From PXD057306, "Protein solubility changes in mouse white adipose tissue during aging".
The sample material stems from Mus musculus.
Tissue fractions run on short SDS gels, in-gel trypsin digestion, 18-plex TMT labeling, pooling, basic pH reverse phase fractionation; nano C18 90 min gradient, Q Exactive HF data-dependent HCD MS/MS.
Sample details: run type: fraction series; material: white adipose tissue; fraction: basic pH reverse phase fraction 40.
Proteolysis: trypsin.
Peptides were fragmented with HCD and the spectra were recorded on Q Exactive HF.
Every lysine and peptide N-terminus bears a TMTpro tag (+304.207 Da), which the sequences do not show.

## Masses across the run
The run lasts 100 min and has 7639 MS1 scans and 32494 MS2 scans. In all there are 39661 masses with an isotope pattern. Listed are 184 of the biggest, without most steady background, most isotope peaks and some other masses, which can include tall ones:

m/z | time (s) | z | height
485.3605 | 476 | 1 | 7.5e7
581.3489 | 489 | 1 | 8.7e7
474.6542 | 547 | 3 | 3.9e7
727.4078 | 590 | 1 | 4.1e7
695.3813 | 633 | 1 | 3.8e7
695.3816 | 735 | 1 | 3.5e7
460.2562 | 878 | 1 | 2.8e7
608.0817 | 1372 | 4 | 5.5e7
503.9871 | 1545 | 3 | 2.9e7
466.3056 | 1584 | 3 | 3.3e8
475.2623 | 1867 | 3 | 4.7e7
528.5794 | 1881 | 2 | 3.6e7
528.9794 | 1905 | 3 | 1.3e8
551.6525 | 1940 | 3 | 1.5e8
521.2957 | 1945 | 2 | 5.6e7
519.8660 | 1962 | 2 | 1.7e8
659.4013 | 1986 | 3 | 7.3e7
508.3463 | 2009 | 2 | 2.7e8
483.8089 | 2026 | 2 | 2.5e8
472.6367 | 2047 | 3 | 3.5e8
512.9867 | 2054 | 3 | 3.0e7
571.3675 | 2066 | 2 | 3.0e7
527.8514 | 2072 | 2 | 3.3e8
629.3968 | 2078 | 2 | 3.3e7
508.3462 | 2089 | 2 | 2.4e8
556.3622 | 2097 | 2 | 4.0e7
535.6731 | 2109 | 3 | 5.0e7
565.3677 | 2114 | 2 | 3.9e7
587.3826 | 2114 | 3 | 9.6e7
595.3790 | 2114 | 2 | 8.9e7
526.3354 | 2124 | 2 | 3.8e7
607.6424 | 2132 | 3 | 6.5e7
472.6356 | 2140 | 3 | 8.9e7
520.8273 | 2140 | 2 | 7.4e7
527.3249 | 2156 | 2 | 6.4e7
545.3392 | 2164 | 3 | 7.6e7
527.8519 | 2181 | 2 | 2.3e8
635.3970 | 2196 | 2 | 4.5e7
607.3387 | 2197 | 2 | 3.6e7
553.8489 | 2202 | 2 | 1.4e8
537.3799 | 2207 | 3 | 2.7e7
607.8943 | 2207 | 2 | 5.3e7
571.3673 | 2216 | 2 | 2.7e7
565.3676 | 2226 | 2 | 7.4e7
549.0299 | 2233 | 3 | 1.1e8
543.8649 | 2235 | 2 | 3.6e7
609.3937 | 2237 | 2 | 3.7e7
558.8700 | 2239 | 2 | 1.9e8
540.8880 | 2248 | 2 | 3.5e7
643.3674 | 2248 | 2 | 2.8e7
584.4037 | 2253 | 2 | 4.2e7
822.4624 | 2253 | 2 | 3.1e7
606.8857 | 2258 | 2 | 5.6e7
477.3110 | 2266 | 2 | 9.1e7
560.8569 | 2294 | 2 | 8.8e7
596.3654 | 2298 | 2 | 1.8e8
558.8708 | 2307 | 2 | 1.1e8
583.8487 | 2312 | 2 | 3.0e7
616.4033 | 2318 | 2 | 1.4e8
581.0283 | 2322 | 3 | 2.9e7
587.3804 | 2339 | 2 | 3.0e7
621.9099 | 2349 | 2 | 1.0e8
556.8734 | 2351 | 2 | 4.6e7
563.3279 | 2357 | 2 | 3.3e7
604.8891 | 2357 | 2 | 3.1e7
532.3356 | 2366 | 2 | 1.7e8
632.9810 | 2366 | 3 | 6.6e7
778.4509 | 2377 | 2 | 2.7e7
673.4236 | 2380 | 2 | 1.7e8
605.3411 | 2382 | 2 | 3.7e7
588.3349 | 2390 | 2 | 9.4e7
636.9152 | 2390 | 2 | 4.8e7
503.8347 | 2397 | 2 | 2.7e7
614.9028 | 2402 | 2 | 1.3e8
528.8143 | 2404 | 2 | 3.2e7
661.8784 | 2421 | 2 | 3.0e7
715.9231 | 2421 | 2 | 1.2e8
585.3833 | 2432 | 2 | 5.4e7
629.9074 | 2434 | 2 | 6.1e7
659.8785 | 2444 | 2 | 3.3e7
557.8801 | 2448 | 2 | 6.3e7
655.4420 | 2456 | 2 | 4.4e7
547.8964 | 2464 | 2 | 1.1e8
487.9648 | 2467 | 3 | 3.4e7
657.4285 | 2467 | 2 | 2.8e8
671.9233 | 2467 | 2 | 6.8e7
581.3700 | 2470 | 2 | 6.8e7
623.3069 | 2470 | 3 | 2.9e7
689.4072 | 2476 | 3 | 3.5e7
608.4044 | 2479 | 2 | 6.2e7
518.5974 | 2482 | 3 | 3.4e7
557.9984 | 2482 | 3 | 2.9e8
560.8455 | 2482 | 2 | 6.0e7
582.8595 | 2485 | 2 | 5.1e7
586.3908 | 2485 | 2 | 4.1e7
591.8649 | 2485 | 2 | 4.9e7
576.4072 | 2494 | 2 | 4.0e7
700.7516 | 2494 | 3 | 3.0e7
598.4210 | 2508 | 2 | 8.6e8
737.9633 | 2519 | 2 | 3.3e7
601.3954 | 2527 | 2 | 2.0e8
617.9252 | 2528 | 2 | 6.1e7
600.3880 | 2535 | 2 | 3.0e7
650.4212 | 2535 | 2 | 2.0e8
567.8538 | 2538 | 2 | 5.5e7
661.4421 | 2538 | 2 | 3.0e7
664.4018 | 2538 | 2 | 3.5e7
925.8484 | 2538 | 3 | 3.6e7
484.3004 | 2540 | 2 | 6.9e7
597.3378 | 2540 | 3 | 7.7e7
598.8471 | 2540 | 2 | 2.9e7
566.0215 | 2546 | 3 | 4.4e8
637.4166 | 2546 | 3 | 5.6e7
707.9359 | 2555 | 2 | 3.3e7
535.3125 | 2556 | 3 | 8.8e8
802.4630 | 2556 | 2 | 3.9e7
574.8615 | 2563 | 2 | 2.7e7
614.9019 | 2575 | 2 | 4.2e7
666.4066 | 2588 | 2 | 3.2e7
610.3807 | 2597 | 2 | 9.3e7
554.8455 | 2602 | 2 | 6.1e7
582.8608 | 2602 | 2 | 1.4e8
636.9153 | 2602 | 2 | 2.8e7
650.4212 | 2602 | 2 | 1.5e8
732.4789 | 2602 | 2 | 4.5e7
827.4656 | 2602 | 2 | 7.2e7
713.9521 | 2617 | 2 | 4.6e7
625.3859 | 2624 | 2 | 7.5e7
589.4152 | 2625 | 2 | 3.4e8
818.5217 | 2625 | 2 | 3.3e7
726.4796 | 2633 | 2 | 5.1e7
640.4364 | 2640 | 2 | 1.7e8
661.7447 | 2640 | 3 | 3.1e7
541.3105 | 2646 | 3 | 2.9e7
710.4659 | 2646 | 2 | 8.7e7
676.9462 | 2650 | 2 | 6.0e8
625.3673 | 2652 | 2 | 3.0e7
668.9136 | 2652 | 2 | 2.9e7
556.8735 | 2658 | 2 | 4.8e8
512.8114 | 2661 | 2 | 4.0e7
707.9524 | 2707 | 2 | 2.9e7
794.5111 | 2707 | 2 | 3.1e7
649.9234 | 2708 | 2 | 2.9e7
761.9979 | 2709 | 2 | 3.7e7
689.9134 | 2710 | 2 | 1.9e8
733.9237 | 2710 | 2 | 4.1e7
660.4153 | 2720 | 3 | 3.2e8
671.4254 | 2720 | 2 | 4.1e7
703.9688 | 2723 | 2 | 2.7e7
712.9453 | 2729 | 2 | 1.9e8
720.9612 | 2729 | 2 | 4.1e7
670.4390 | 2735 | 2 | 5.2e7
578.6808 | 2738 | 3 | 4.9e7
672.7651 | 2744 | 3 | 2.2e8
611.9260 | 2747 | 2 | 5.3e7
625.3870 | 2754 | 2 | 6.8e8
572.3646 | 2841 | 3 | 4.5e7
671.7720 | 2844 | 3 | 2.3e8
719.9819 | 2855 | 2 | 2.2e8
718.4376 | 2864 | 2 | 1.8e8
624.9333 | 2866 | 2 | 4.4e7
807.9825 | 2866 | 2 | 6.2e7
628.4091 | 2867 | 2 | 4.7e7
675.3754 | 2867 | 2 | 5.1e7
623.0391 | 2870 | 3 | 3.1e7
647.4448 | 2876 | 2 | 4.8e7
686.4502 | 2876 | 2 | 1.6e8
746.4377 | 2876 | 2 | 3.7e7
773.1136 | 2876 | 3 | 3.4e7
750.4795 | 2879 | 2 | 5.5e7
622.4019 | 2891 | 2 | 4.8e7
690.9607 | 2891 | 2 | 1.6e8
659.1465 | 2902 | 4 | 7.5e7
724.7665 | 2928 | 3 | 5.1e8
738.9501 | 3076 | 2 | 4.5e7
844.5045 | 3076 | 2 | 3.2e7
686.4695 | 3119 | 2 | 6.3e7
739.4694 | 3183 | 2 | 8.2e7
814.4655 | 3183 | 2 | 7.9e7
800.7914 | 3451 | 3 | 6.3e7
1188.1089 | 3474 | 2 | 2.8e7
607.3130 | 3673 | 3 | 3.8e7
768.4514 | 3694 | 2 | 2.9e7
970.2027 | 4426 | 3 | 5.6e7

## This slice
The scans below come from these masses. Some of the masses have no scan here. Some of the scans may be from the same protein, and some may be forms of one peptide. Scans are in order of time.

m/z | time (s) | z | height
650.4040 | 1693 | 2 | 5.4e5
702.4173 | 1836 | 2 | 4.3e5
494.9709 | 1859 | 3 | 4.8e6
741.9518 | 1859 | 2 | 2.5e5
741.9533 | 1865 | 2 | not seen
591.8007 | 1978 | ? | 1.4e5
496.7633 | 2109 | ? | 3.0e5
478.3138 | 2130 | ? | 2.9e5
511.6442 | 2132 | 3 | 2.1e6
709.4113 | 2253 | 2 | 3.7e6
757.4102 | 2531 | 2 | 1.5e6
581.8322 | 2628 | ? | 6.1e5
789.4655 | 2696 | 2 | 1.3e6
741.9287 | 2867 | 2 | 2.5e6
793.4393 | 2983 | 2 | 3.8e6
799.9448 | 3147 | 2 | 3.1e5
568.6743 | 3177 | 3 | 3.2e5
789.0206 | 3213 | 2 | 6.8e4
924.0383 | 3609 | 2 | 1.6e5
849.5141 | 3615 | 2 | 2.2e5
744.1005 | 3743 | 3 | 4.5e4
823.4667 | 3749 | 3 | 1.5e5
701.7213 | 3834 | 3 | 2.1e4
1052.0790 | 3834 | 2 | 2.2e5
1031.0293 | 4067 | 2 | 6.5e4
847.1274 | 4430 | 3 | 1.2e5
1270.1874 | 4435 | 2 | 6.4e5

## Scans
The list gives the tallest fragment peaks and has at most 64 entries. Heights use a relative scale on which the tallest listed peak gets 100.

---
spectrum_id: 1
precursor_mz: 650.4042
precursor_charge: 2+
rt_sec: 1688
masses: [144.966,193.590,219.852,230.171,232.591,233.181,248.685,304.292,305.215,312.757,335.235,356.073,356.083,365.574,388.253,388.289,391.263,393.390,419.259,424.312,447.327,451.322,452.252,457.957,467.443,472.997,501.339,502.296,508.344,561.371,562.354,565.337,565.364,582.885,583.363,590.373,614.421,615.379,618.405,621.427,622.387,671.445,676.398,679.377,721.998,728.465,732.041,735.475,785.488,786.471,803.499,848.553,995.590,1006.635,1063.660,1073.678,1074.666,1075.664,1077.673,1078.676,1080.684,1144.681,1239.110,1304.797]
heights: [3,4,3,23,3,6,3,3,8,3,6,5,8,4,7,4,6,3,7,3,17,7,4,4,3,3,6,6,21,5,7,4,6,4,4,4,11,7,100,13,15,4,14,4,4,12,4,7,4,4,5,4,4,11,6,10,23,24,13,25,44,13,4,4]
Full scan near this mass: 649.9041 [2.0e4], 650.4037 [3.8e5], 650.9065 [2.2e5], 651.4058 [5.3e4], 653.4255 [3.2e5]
Peptide: M[Oxidation]LGGLGK, 90%
Peaks accounted for: parent-CH4SO^2 = 618.405 | y2 = 508.344 | y3 = 621.427 | b5-CH4SO = 728.465 | cleaved tag = 305.215 | b4-CH4SO = 615.379 | y5 = 735.475 | y1 = 451.322 | b2-CH4SO = 501.339 | b6-CH4SO = 785.488 | b4 = 679.377 | y6 = 848.553 | b1 = 452.252 | b2 = 565.337

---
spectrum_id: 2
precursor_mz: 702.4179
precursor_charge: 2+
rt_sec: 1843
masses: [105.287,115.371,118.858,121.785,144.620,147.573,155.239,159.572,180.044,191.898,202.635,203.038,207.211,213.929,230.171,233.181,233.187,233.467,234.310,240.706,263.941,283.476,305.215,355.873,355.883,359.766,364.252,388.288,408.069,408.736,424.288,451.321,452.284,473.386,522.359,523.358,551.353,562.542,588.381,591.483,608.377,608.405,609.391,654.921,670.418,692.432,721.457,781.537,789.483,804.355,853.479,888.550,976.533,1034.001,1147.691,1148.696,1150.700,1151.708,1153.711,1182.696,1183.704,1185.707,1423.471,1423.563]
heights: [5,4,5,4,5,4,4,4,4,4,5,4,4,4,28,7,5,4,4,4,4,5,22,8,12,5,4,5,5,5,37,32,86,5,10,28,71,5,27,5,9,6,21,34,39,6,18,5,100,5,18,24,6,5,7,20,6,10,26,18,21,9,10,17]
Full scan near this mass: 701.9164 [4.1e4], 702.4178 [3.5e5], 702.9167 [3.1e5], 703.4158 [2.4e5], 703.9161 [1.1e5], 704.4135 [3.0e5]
Peptide: FVPM[Oxidation]SAK, 95%
Peaks accounted for: y5-CH4SO = 789.483 | b1 = 452.284 | b2 = 551.353 | parent-CH4SO^2 = 670.418 | a1 = 424.288 | y1 = 451.321 | a2 = 523.358 | y6-CH4SO = 888.550 | cleaved tag = 305.215 | y3 = 609.391 | y5 = 853.479 | y2 = 522.359 | y4-CH4SO = 692.432

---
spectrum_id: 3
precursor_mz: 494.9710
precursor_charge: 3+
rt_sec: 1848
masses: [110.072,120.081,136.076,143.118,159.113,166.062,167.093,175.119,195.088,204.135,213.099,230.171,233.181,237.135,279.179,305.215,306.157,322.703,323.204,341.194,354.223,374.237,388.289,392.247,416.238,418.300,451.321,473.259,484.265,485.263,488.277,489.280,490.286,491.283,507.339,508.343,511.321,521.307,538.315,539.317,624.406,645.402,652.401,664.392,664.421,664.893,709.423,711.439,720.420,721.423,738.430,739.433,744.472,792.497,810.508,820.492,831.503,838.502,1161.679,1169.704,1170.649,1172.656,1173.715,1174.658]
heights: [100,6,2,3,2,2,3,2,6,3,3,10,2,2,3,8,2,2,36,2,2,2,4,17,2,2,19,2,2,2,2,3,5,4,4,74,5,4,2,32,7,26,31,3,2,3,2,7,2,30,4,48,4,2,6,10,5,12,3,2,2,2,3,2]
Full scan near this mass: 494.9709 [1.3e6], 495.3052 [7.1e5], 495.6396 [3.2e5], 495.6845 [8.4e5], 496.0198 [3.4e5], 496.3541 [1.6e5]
Peptide: SFLSVHGK, 99%
Peaks accounted for: immonium H = 110.072 | y2 = 508.343 | b4 = 739.433 | y3^2 = 323.204 | b2 = 539.317 | b3 = 652.401 | b4-H2O = 721.423 | y3 = 645.402 | y1 = 451.321 | b1 = 392.247 | b5 = 838.502 | b5-H2O = 820.492 | cleaved tag = 305.215 | a3 = 624.406 | a4 = 711.439 | int HG = 195.088 | a5 = 810.508 | immonium F = 120.081 | a2 = 511.321 | y5 = 831.503 | y4 = 744.472 | b2-H2O = 521.307 | int HG-CO = 167.093 | int VH = 237.135

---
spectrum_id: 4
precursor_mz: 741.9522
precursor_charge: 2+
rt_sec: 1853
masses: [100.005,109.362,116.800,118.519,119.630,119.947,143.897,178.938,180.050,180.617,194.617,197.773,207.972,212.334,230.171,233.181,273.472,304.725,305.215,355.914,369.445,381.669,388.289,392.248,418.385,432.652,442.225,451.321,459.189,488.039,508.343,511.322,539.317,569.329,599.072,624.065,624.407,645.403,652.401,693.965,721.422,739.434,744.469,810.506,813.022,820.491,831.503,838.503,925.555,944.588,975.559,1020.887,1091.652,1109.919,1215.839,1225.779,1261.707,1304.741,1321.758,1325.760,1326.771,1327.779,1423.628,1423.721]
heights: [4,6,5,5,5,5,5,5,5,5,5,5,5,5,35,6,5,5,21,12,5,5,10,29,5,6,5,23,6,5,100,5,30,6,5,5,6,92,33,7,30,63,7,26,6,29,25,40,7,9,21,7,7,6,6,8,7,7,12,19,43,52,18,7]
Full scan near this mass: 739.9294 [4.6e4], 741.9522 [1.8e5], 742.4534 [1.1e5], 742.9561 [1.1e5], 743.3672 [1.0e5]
The same neutral mass as scan 3, in a different charge state and at about the same time. Shared peaks include scan 3's b3, b4, b5, y1, y2, y3, y4 and y5.
Peptide: SFLSVHGK, 99%
Peaks accounted for: y2 = 508.343 | y3 = 645.403 | b4 = 739.434 | b5 = 838.503 | b3 = 652.401 | b4-H2O = 721.422 | b2 = 539.317 | b1 = 392.248 | b5-H2O = 820.491 | a5 = 810.506 | y5 = 831.503 | y1 = 451.321 | b6 = 975.559 | cleaved tag = 305.215 | y6 = 944.588 | y4 = 744.469 | y7 = 1091.652 | a3 = 624.407 | a2 = 511.322

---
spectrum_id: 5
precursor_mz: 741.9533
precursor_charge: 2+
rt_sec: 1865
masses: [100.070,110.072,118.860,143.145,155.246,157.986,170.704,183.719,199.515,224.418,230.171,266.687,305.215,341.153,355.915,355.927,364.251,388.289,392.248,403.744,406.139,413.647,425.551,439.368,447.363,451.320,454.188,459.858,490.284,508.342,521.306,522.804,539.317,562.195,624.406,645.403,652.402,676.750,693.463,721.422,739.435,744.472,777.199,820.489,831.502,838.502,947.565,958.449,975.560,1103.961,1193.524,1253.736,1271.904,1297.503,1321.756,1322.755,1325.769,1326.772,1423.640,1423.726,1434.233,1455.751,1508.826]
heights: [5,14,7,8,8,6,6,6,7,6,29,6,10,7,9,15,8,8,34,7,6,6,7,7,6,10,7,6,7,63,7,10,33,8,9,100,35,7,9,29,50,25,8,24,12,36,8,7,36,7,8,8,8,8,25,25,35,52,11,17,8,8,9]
The same neutral mass as scan 3, at another charge and at about the same time. The peaks in common include that scan's b3, b4, b5, y1, y2, y3, y4 and y5.
Peptide: SFLSVHGK, 99%
Peaks accounted for: y3 = 645.403 | y2 = 508.342 | b4 = 739.435 | b6 = 975.560 | b5 = 838.502 | b3 = 652.402 | b1 = 392.248 | b2 = 539.317 | b4-H2O = 721.422 | y4 = 744.472 | b5-H2O = 820.489 | immonium H = 110.072 | y5 = 831.502 | cleaved tag = 305.215 | y1 = 451.320 | a3 = 624.406 | a6 = 947.565 | a1 = 364.251 | b2-H2O = 521.306

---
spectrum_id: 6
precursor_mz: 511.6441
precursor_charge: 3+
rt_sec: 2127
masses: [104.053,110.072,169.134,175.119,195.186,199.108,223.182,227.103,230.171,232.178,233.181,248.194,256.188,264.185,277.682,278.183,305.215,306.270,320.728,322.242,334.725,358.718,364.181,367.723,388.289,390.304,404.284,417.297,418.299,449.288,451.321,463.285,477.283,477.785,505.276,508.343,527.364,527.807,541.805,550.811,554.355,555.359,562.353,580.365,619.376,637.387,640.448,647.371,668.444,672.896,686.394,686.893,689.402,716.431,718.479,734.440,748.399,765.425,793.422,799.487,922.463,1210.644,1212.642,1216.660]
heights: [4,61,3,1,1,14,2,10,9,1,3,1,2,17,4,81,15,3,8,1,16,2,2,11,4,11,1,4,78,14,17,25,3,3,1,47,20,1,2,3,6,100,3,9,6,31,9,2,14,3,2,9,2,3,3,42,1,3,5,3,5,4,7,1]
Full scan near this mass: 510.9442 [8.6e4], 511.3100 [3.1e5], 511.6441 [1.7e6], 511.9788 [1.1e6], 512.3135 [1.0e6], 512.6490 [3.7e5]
Peptide: LHLMPEGK, 99%
Peaks accounted for: b2 = 555.359 | b2^2 = 278.183 | b1 = 418.299 | immonium H = 110.072 | y2 = 508.343 | y4 = 734.440 | y3 = 637.387 | a2 = 527.364 | y1 = 451.321 | b3^2 = 334.725 | cleaved tag = 305.215 | b3 = 668.444 | int PE-CO = 199.108 | y4^2 = 367.723 | a1 = 390.304 | int PE = 227.103 | a3 = 640.448 | y3-H2O = 619.376 | immonium M = 104.053 | b4 = 799.487 | y4-H2O = 716.431 | b7^2 = 541.805 | y4-H2O^2 = 358.718

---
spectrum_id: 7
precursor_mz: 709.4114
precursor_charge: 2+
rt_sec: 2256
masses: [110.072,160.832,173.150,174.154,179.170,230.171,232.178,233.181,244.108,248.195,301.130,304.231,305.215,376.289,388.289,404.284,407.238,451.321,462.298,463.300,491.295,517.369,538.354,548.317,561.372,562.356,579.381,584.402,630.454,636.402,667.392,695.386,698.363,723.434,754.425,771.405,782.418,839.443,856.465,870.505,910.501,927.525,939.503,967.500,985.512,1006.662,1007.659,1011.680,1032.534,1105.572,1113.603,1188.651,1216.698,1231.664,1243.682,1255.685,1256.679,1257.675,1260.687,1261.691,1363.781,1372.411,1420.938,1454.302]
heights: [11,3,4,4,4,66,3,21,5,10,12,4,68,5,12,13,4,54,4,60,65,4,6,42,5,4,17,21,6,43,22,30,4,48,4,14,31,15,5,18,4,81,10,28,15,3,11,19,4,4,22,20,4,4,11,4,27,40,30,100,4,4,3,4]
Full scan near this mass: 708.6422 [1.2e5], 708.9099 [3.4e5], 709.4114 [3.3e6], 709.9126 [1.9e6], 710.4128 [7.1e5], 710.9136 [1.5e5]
Peptide: WGFSGQK, 99%
Peaks accounted for: y6 = 927.525 | cleaved tag = 305.215 | b1 = 491.295 | a1 = 463.300 | y1 = 451.321 | y4 = 723.434 | y3 = 636.402 | b2 = 548.317 | b4 = 782.418 | b3 = 695.386 | b6 = 967.500 | a3 = 667.392 | y5 = 870.505 | y2 = 579.381 | b5 = 839.443 | a6 = 939.503 | y2-H2O = 561.372 | y6-NH3 = 910.501 | y2-NH3 = 562.356 | a4 = 754.425

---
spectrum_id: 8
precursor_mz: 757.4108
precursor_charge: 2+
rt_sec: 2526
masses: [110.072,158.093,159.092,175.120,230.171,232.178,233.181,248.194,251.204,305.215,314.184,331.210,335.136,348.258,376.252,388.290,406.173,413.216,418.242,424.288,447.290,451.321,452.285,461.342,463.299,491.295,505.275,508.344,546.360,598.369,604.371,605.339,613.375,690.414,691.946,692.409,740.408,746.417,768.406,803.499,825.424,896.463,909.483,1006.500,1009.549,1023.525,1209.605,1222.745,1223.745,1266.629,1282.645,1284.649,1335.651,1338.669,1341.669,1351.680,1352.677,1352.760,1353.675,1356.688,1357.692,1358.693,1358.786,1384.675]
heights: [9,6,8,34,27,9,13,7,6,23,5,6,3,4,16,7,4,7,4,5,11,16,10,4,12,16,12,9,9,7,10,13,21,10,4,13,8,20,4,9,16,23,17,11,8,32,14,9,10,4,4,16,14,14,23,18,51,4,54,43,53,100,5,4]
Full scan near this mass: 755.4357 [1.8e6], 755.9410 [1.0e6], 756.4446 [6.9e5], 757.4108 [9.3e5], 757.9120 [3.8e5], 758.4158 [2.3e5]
Peptide: WNYGALSSGVR, 99%
Peaks accounted for: y1 = 175.120 | y10 = 1023.525 | b5 = 896.463 | cleaved tag = 305.215 | y8 = 746.417 | y9 = 909.483 | b1 = 491.295 | b4 = 825.424 | b2 = 605.339 | a1 = 463.299 | y5 = 505.275 | y10-NH3 = 1006.500 | a3 = 740.408 | b6 = 1009.549 | immonium W = 159.092 | y3 = 331.210 | y1-NH3 = 158.093 | y3-NH3 = 314.184 | y4 = 418.242 | b3 = 768.406 | int NYGA = 406.173 | int NYG = 335.136

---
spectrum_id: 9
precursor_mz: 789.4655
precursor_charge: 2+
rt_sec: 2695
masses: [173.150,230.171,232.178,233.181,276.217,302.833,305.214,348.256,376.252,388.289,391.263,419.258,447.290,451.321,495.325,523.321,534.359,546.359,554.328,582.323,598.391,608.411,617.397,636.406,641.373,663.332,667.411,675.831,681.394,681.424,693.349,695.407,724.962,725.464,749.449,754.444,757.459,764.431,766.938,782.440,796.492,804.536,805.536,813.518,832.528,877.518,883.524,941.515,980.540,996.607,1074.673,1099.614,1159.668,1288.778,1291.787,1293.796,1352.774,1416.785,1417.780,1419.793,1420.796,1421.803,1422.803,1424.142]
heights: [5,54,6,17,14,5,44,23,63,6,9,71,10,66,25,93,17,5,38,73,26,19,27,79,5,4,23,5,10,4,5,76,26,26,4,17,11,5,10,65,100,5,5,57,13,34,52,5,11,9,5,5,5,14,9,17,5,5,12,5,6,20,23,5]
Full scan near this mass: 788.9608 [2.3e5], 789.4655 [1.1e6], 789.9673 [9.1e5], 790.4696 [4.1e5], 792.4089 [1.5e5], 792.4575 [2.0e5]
Peptide: NYLSPTFK, 99%
Peaks accounted for: y4 = 796.492 | b3 = 695.407 | b2 = 582.323 | b1 = 419.258 | y1 = 451.321 | b4 = 782.440 | y5 = 883.524 | cleaved tag = 305.214 | a2 = 554.328 | y2 = 598.391 | a3 = 667.411 | a4 = 754.444 | b6 = 980.540 | a1 = 391.263 | y6 = 996.607 | y7 = 1159.668 | b4-H2O = 764.431 | y3-H2O = 681.424

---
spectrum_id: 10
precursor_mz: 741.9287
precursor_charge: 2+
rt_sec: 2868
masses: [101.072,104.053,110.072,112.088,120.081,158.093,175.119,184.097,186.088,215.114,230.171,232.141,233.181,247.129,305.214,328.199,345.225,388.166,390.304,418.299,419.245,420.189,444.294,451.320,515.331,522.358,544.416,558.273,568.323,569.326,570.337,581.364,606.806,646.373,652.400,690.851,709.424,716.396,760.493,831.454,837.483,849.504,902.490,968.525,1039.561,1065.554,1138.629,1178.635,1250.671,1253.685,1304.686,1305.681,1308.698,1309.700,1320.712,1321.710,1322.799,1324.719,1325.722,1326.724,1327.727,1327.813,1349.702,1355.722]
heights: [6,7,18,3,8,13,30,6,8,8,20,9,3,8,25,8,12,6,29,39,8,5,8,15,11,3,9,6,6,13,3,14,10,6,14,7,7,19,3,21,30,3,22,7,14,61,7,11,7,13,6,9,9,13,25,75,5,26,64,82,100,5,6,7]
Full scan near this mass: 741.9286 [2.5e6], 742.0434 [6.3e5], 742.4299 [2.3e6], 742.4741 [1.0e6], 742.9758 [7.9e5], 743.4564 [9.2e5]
Peptide: IYAGQMAVLGR, 99%
Peaks accounted for: y10 = 1065.554 | b1 = 418.299 | b5 = 837.483 | y1 = 175.119 | a1 = 390.304 | cleaved tag = 305.214 | y9 = 902.490 | y8 = 831.454 | b7 = 1039.561 | b3 = 652.400 | b2 = 581.364 | y1-NH3 = 158.093 | y3 = 345.225 | y5 = 515.331 | y2 = 232.141 | y3-NH3 = 328.199 | y4 = 444.294 | y2-NH3 = 215.114 | b4 = 709.424 | immonium M = 104.053 | b8 = 1138.629 | b6 = 968.525 | y6 = 646.373 | immonium Q = 101.072 | int AGQM = 388.166 | int YAGQ = 420.189 | immonium R-NH3 = 112.088

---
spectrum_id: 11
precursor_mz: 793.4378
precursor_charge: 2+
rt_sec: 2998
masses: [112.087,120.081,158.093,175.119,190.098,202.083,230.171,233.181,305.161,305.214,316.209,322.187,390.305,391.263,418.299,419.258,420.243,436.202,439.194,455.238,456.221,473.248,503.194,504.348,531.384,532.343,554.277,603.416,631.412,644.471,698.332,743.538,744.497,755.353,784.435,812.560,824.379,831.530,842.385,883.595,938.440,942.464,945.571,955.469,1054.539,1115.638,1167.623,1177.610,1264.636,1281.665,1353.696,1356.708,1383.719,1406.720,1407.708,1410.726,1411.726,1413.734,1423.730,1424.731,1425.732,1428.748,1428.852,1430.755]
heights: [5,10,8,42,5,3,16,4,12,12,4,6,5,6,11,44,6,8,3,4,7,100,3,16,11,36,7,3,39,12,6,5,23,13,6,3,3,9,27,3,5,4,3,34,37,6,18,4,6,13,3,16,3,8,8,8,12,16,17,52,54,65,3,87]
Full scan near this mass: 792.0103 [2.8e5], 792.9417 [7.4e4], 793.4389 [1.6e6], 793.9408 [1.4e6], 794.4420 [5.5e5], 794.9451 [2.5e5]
Peptide: NIVLSGGSTMFR, 90%
Peaks accounted for: b1 = 419.258 | y1 = 175.119 | b3 = 631.412 | y10 = 1054.539 | b2 = 532.343 | y9 = 955.469 | y8 = 842.385 | b4 = 744.497 | y11 = 1167.623 | a2 = 504.348 | y7 = 755.353 | cleaved tag = 305.214 | y2-NH3 = 305.161 | immonium F = 120.081 | b5 = 831.530 | y3-NH3 = 436.202 | y1-NH3 = 158.093 | y4 = 554.277 | b9-H2O = 1115.638 | parent-H2O^2 = 784.435 | a1 = 391.263 | y6 = 698.332 | y2 = 322.187 | immonium R-NH3 = 112.087 | y9-NH3 = 938.440 | y8-H2O = 824.379 | int SGG = 202.083 | a3 = 603.416 | b7 = 945.571

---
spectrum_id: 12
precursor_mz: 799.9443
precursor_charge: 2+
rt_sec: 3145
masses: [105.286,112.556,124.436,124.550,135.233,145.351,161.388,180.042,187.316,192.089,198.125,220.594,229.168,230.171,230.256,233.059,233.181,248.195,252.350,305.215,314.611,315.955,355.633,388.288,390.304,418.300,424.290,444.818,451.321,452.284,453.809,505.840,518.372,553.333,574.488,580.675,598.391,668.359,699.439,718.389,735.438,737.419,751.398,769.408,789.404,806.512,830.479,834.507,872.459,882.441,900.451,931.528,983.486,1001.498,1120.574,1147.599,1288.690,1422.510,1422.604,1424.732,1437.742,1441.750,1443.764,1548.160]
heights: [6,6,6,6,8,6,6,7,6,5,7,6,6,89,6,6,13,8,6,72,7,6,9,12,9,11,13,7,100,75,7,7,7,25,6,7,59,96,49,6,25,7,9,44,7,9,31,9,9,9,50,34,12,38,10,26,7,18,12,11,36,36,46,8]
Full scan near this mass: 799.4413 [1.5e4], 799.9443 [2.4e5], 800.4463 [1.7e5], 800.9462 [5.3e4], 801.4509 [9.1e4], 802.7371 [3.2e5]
Peptide: FTDTMTFK, 99%
Peaks accounted for: y1 = 451.321 | b3 = 668.359 | b1 = 452.284 | cleaved tag = 305.215 | y2 = 598.391 | b5 = 900.451 | y3 = 699.439 | b4 = 769.408 | b6 = 1001.498 | y5 = 931.528 | y4 = 830.479 | y7 = 1147.599 | b2 = 553.333 | a1 = 424.290 | b6-H2O = 983.486 | a5 = 872.459 | b4-H2O = 751.398 | b5-H2O = 882.441

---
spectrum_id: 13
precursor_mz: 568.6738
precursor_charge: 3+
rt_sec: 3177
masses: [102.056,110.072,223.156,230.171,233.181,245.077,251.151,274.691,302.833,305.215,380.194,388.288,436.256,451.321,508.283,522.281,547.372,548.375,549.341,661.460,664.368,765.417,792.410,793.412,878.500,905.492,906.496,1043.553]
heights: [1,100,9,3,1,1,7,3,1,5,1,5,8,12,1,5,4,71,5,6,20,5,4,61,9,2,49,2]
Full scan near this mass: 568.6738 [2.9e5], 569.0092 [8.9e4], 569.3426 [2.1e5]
Peptide: MIDELHLPK, 99%
Peaks accounted for: immonium H = 110.072 | y2 = 548.375 | b4 = 793.412 | b5 = 906.496 | b3 = 664.368 | y1 = 451.321 | int LH-CO = 223.156 | a5 = 878.500 | b1 = 436.256 | int LH = 251.151 | y3 = 661.460 | b6^2 = 522.281 | a4 = 765.417 | b2 = 549.341 | cleaved tag = 305.215 | y2^2 = 274.691 | b6 = 1043.553 | int ELH = 380.194 | immonium E = 102.056 | int DE = 245.077

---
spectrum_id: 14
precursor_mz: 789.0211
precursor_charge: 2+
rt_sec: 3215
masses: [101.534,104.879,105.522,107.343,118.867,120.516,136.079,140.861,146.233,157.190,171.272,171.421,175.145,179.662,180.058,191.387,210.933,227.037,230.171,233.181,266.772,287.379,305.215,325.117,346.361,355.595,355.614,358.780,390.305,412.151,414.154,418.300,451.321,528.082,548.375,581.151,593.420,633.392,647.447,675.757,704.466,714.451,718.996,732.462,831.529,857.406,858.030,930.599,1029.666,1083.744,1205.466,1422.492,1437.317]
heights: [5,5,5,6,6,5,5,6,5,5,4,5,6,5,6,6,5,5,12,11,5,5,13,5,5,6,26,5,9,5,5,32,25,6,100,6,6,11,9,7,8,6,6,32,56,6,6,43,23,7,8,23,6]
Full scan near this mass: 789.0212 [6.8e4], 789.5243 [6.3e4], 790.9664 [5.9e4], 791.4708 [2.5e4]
Peptide: LQSVVVVPK, 99%
Peaks accounted for: y2 = 548.375 | b5 = 831.529 | b6 = 930.599 | b1 = 418.300 | b4 = 732.462 | y1 = 451.321 | b7 = 1029.666 | cleaved tag = 305.215 | b3 = 633.392 | a1 = 390.305 | y3 = 647.447 | a4 = 704.466 | b4-H2O = 714.451

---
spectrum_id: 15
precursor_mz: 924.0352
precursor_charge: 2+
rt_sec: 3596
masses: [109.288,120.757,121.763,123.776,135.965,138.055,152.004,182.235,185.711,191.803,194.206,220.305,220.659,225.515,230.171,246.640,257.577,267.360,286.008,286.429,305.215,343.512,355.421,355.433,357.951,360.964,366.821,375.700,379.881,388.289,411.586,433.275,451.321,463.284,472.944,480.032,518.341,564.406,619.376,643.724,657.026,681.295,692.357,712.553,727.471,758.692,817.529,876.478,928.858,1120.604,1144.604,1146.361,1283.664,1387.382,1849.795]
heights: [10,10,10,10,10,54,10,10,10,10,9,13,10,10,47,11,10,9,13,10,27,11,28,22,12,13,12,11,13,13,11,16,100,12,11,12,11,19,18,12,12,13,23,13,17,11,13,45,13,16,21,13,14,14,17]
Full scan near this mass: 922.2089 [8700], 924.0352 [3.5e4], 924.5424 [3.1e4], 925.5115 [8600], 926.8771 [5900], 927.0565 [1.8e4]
Peptide: SAGVEQLMYIK, 99%
Peaks accounted for: y1 = 451.321 | b6 = 876.478 | cleaved tag = 305.215 | y2 = 564.406 | b4 = 619.376 | y3 = 727.471 | b8 = 1120.604 | b9 = 1283.664 | b2 = 463.284

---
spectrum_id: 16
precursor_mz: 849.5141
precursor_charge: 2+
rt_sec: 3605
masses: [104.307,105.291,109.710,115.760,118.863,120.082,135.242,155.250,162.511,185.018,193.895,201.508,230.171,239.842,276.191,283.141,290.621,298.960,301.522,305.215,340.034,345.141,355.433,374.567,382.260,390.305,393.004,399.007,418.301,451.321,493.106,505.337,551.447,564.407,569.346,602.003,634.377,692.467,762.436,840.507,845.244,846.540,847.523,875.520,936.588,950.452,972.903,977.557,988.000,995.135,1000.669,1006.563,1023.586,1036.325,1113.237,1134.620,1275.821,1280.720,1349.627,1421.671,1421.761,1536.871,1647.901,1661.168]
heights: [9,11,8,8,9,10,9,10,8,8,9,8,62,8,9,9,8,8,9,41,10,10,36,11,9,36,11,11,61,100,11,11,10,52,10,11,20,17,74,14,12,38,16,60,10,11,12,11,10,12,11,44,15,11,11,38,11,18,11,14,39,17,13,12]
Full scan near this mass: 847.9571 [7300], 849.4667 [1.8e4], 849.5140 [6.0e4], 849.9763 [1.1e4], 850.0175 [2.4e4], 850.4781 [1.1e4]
Peptide: ISEQLMQLK, 99%
Peaks accounted for: y1 = 451.321 | b4 = 762.436 | b1 = 418.301 | b5 = 875.520 | y2 = 564.407 | b6 = 1006.563 | cleaved tag = 305.215 | b7 = 1134.620 | a1 = 390.305 | b3 = 634.377 | y8 = 1280.720 | y3 = 692.467 | a5 = 847.523 | parent-H2O^2 = 840.507 | b2 = 505.337 | y5 = 936.588 | int SEQ = 345.141

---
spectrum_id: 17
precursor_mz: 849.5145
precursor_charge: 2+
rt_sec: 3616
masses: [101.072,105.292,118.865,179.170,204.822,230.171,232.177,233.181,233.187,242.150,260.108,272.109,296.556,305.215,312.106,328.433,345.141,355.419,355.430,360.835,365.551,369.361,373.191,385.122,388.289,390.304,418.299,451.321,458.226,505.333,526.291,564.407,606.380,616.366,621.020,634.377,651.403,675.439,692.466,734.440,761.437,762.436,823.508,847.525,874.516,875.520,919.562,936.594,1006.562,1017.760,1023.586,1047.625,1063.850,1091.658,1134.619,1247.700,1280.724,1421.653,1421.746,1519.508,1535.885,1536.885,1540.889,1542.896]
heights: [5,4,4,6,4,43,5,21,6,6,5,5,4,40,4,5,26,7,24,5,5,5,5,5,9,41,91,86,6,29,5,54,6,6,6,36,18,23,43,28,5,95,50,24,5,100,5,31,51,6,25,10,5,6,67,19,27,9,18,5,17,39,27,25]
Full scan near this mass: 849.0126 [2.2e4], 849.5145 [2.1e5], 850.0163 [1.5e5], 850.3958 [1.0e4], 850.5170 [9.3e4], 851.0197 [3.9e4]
The same precursor as scan 16 and at about the same time. The peaks in common include scan 16's b5, b6, b7, y1, y2, y3, y5 and y8.
Peptide: ISEQLMQLK, 99%
Peaks accounted for: b5 = 875.520 | b4 = 762.436 | b1 = 418.299 | y1 = 451.321 | b7 = 1134.619 | y2 = 564.407 | b6 = 1006.562 | y4 = 823.508 | y3 = 692.466 | a1 = 390.304 | cleaved tag = 305.215 | b3 = 634.377 | y5 = 936.594 | b2 = 505.333 | a4 = 734.440 | y8 = 1280.724 | int SEQ = 345.141 | a5 = 847.525 | y3-NH3 = 675.439 | b8 = 1247.700 | y6-NH3 = 1047.625 | a3 = 606.380 | int SEQL = 458.226 | int QL = 242.150 | b3-H2O = 616.366 | int QLM = 373.191 | int MQ = 260.108 | y5-NH3 = 919.562 | immonium Q = 101.072

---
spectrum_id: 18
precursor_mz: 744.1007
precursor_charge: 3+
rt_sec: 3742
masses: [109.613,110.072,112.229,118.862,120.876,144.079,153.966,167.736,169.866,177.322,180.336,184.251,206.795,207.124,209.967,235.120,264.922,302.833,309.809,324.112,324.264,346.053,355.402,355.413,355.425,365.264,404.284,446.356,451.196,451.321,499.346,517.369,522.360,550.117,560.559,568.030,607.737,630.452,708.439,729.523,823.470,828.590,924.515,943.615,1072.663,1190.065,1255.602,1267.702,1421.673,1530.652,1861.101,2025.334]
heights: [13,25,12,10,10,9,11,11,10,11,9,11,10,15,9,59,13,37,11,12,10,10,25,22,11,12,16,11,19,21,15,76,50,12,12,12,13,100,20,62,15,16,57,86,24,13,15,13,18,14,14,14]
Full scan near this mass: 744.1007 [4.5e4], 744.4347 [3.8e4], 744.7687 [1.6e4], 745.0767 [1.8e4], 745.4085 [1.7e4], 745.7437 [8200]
Peptide: VLLVVDEPHTDWAK, 99%
Peaks accounted for: b3 = 630.452 | b6 = 943.615 | b2 = 517.369 | b4 = 729.523 | int PH = 235.120 | y5 = 924.515 | y2 = 522.360 | immonium H = 110.072 | b7 = 1072.663 | y1 = 451.321 | y3 = 708.439 | int PHTD = 451.196 | b5 = 828.590 | b1 = 404.284 | y4 = 823.470 | int PH-CO = 207.124

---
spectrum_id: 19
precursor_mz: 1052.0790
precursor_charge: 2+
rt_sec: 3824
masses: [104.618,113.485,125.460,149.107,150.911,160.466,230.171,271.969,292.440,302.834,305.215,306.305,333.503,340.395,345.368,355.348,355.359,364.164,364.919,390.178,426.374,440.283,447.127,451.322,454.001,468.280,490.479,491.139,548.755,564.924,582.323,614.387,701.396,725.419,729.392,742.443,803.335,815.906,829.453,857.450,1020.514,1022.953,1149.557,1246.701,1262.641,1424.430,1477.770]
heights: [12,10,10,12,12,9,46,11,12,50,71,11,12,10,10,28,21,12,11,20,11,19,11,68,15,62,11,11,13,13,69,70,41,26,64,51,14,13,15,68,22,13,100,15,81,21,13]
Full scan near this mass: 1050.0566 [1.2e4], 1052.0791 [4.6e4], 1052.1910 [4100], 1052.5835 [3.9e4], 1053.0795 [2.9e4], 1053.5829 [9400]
Peptide: YNFQYELVQYK, 99%
Peaks accounted for: b6 = 1149.557 | b7 = 1262.641 | cleaved tag = 305.215 | y2 = 614.387 | b2 = 582.323 | y1 = 451.322 | b4 = 857.450 | b3 = 729.392 | b1 = 468.280 | y3 = 742.443 | a3 = 701.396 | y3-NH3 = 725.419 | b5 = 1020.514 | int NFQ = 390.178 | a1 = 440.283 | a4 = 829.453 | y7 = 1246.701

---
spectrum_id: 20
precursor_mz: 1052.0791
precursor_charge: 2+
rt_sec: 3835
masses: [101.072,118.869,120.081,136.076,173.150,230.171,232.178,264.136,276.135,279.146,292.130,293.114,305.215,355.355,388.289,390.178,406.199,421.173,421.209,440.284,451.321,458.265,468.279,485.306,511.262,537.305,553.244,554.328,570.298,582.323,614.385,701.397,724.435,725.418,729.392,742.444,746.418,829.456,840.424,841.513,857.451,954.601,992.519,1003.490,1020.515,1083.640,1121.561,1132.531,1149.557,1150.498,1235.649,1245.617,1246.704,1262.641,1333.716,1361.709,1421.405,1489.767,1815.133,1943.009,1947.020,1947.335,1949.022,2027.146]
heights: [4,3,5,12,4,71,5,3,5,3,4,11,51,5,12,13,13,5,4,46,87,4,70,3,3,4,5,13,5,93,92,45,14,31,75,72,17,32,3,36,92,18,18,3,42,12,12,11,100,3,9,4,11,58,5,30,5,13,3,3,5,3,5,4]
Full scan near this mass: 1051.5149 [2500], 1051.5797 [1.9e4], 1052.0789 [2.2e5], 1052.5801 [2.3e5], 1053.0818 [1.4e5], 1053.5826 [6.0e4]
The same precursor as scan 19 and at about the same time. Shared peaks include scan 19's b4, b5, b6, b7, y1, y2, y3 and y7.
Peptide: YNFQYELVQYK, 99%
Peaks accounted for: b6 = 1149.557 | b2 = 582.323 | y2 = 614.385 | b4 = 857.451 | y1 = 451.321 | b3 = 729.392 | y3 = 742.444 | b1 = 468.279 | b7 = 1262.641 | cleaved tag = 305.215 | a1 = 440.284 | a3 = 701.397 | b5 = 1020.515 | y4 = 841.513 | a4 = 829.456 | y3-NH3 = 725.418 | b8 = 1361.709 | y5 = 954.601 | a5 = 992.519 | y3-H2O = 724.435 | int NFQ = 390.178 | b9 = 1489.767 | int YEL = 406.199 | a2 = 554.328 | a6 = 1121.561 | immonium Y = 136.076 | y6 = 1083.640 | int YE = 293.114 | b6-NH3 = 1132.531 | y7 = 1246.704 | int FQ = 276.135 | immonium F = 120.081 | int NFQY = 553.244 | a8 = 1333.716 | int QYE = 421.173 | b7-NH3 = 1245.617 | int QY = 292.130 | immonium Q = 101.072 | b4-NH3 = 840.424 | int QY-CO = 264.136 | b5-NH3 = 1003.490

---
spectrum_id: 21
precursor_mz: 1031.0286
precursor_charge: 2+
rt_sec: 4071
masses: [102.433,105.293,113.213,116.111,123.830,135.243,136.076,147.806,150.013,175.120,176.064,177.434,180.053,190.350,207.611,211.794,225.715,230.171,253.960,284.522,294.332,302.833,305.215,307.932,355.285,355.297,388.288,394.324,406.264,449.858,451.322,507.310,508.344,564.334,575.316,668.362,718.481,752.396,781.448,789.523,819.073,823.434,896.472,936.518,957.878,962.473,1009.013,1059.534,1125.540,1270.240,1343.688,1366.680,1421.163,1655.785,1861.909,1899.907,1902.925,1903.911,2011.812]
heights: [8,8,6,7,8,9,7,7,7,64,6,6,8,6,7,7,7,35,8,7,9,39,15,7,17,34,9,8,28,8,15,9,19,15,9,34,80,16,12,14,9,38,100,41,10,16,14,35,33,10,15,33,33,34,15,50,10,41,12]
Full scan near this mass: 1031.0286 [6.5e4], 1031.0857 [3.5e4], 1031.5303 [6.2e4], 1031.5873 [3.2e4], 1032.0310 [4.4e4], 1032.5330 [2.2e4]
Peptide: TTGMGAIYGMAQATIDR, 99%
Peaks accounted for: y1 = 175.120 | b7 = 936.518 | b6 = 823.434 | y16 = 1655.785 | y13 = 1366.680 | y10 = 1125.540 | b1 = 406.264 | b5 = 752.396 | y9 = 962.473 | cleaved tag = 305.215 | b3 = 564.334 | y5 = 575.316 | b2 = 507.310 | immonium Y = 136.076

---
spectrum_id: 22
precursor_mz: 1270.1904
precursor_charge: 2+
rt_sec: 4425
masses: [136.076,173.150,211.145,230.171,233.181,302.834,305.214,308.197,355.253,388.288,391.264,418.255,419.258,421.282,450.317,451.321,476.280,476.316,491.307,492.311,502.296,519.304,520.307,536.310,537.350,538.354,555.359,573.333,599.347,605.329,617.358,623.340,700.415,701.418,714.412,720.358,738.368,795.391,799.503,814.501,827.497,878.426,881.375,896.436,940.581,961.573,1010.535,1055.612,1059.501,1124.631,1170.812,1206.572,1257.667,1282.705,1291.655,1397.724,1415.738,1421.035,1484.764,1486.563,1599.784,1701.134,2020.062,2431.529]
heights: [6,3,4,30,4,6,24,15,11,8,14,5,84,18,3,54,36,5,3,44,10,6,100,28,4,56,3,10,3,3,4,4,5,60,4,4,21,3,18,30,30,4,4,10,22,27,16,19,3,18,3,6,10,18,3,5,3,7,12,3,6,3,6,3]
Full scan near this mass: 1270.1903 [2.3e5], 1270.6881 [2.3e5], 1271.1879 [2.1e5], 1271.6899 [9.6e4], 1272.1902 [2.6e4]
Peptide: NTPPILDSDGTYFLYSK, 99%
Peaks accounted for: b2 = 520.307 | b1 = 419.258 | y3 = 701.418 | y2 = 538.354 | y1 = 451.321 | a2 = 492.311 | y4 = 814.501 | b5 = 827.497 | int PPILD = 536.310 | y5 = 961.573 | cleaved tag = 305.214 | b6 = 940.581 | b7 = 1055.612 | a5 = 799.503 | y6 = 1124.631 | y8 = 1282.705 | int PPIL = 421.282 | y15^2 = 1010.535 | int PPI = 308.197 | a1 = 391.264 | y10 = 1484.764 | b2-H2O = 502.296 | b9 = 1257.667 | immonium Y = 136.076 | y15 = 2020.062 | y11 = 1599.784 | y9 = 1397.724 | b3 = 617.358 | int PI = 211.145 | b4 = 714.412 | int PPILDS = 623.340 | b11 = 1415.738 | b3-H2O = 599.347

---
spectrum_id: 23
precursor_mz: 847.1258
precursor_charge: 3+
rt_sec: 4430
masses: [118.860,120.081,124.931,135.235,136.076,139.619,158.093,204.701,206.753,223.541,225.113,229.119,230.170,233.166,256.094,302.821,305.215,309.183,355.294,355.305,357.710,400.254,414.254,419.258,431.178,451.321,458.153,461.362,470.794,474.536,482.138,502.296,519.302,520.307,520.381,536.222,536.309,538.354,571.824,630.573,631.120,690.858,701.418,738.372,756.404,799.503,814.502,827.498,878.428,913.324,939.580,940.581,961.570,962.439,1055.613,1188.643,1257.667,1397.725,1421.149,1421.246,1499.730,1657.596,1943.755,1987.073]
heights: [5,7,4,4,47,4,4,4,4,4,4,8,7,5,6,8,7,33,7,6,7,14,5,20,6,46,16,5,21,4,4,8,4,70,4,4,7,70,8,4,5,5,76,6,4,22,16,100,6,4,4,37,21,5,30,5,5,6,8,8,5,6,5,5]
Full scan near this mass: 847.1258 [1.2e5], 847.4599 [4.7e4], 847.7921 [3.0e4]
The same neutral mass as scan 22, in a different charge state and at about the same time. Recurring here: scan 22's b7, b9, y1, y2, y3, y4, y5 and y9.
Peptide: NTPPILDSDGTYFLYSK, 99%
Peaks accounted for: b5 = 827.498 | y3 = 701.418 | y2 = 538.354 | b2 = 520.307 | immonium Y = 136.076 | y1 = 451.321 | b6 = 940.581 | b7 = 1055.613 | a5 = 799.503 | y5 = 961.570 | b1 = 419.258 | y4 = 814.502 | b2-H2O = 502.296 | int LD = 229.119 | immonium F = 120.081 | int PPILD = 536.309 | cleaved tag = 305.215 | y9 = 1397.725 | int LDSD = 431.178 | b9 = 1257.667 | y9-NH3^2 = 690.858

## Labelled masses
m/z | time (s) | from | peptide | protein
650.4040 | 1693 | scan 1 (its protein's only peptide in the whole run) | M[Oxidation]LGGLGK | Fam25a (rests on one peptide)
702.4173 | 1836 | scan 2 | FVPM[Oxidation]SAK | Serpina3n
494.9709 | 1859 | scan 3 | SFLSVHGK | Uggt1
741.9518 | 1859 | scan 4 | SFLSVHGK | Uggt1
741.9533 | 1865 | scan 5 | SFLSVHGK | Uggt1
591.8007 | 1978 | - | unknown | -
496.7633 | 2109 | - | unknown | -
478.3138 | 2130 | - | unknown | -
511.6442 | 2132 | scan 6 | LHLMPEGK | Bphl
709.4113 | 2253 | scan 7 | WGFSGQK | Uggt1
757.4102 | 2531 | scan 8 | WNYGALSSGVR | Ig gamma-3 chain C region (P03987)
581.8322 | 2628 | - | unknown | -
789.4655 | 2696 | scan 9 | NYLSPTFK | Uggt1
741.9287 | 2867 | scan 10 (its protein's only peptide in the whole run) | IYAGQMAVLGR | Coq7 (rests on one peptide)
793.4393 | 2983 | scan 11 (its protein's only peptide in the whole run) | NIVLSGGSTMFR | Actr3 (rests on one peptide)
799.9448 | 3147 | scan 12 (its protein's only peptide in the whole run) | FTDTMTFK | Ugt1a7 (rests on one peptide)
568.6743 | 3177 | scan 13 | MIDELHLPK | Serpina3n
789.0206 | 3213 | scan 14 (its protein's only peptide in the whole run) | LQSVVVVPK | Setd2 (rests on one peptide)
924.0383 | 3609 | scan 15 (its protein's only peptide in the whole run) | SAGVEQLMYIK | Fam50a (rests on one peptide)
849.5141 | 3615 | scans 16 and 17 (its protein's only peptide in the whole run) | ISEQLMQLK | Cd209b (rests on one peptide)
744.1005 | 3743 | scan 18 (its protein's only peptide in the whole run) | VLLVVDEPHTDWAK | Syn2 (rests on one peptide)
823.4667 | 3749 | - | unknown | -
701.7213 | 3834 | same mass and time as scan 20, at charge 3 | YNFQYELVQYK | Uggt1
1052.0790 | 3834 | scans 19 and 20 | YNFQYELVQYK | Uggt1
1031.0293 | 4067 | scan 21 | TTGMGAIYGMAQATIDR | Sgpl1
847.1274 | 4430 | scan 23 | NTPPILDSDGTYFLYSK | Ig gamma-3 chain C region (P03987)
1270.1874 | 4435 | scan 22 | NTPPILDSDGTYFLYSK | Ig gamma-3 chain C region (P03987)

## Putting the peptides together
- Scans 2 and 13: 2 peptides of Serine protease inhibitor A3N (Serpina3n, Q91WP6). These scans cover residues 305-313 and 378-384 of its 418 residues.
- Scans 3, 4, 5, 7, 9, 19 and 20: 4 peptides of UDP-glucose:glycoprotein glucosyltransferase 1 (Uggt1, Q6P5E4). These scans cover residues 149-156, 1238-1244, 1293-1300 and 1310-1320 of its 1551 residues.
- Scans 8, 22 and 23: 2 peptides of Ig gamma-3 chain C region (P03987). These scans cover residues 40-50 and 275-291 of its 398 residues.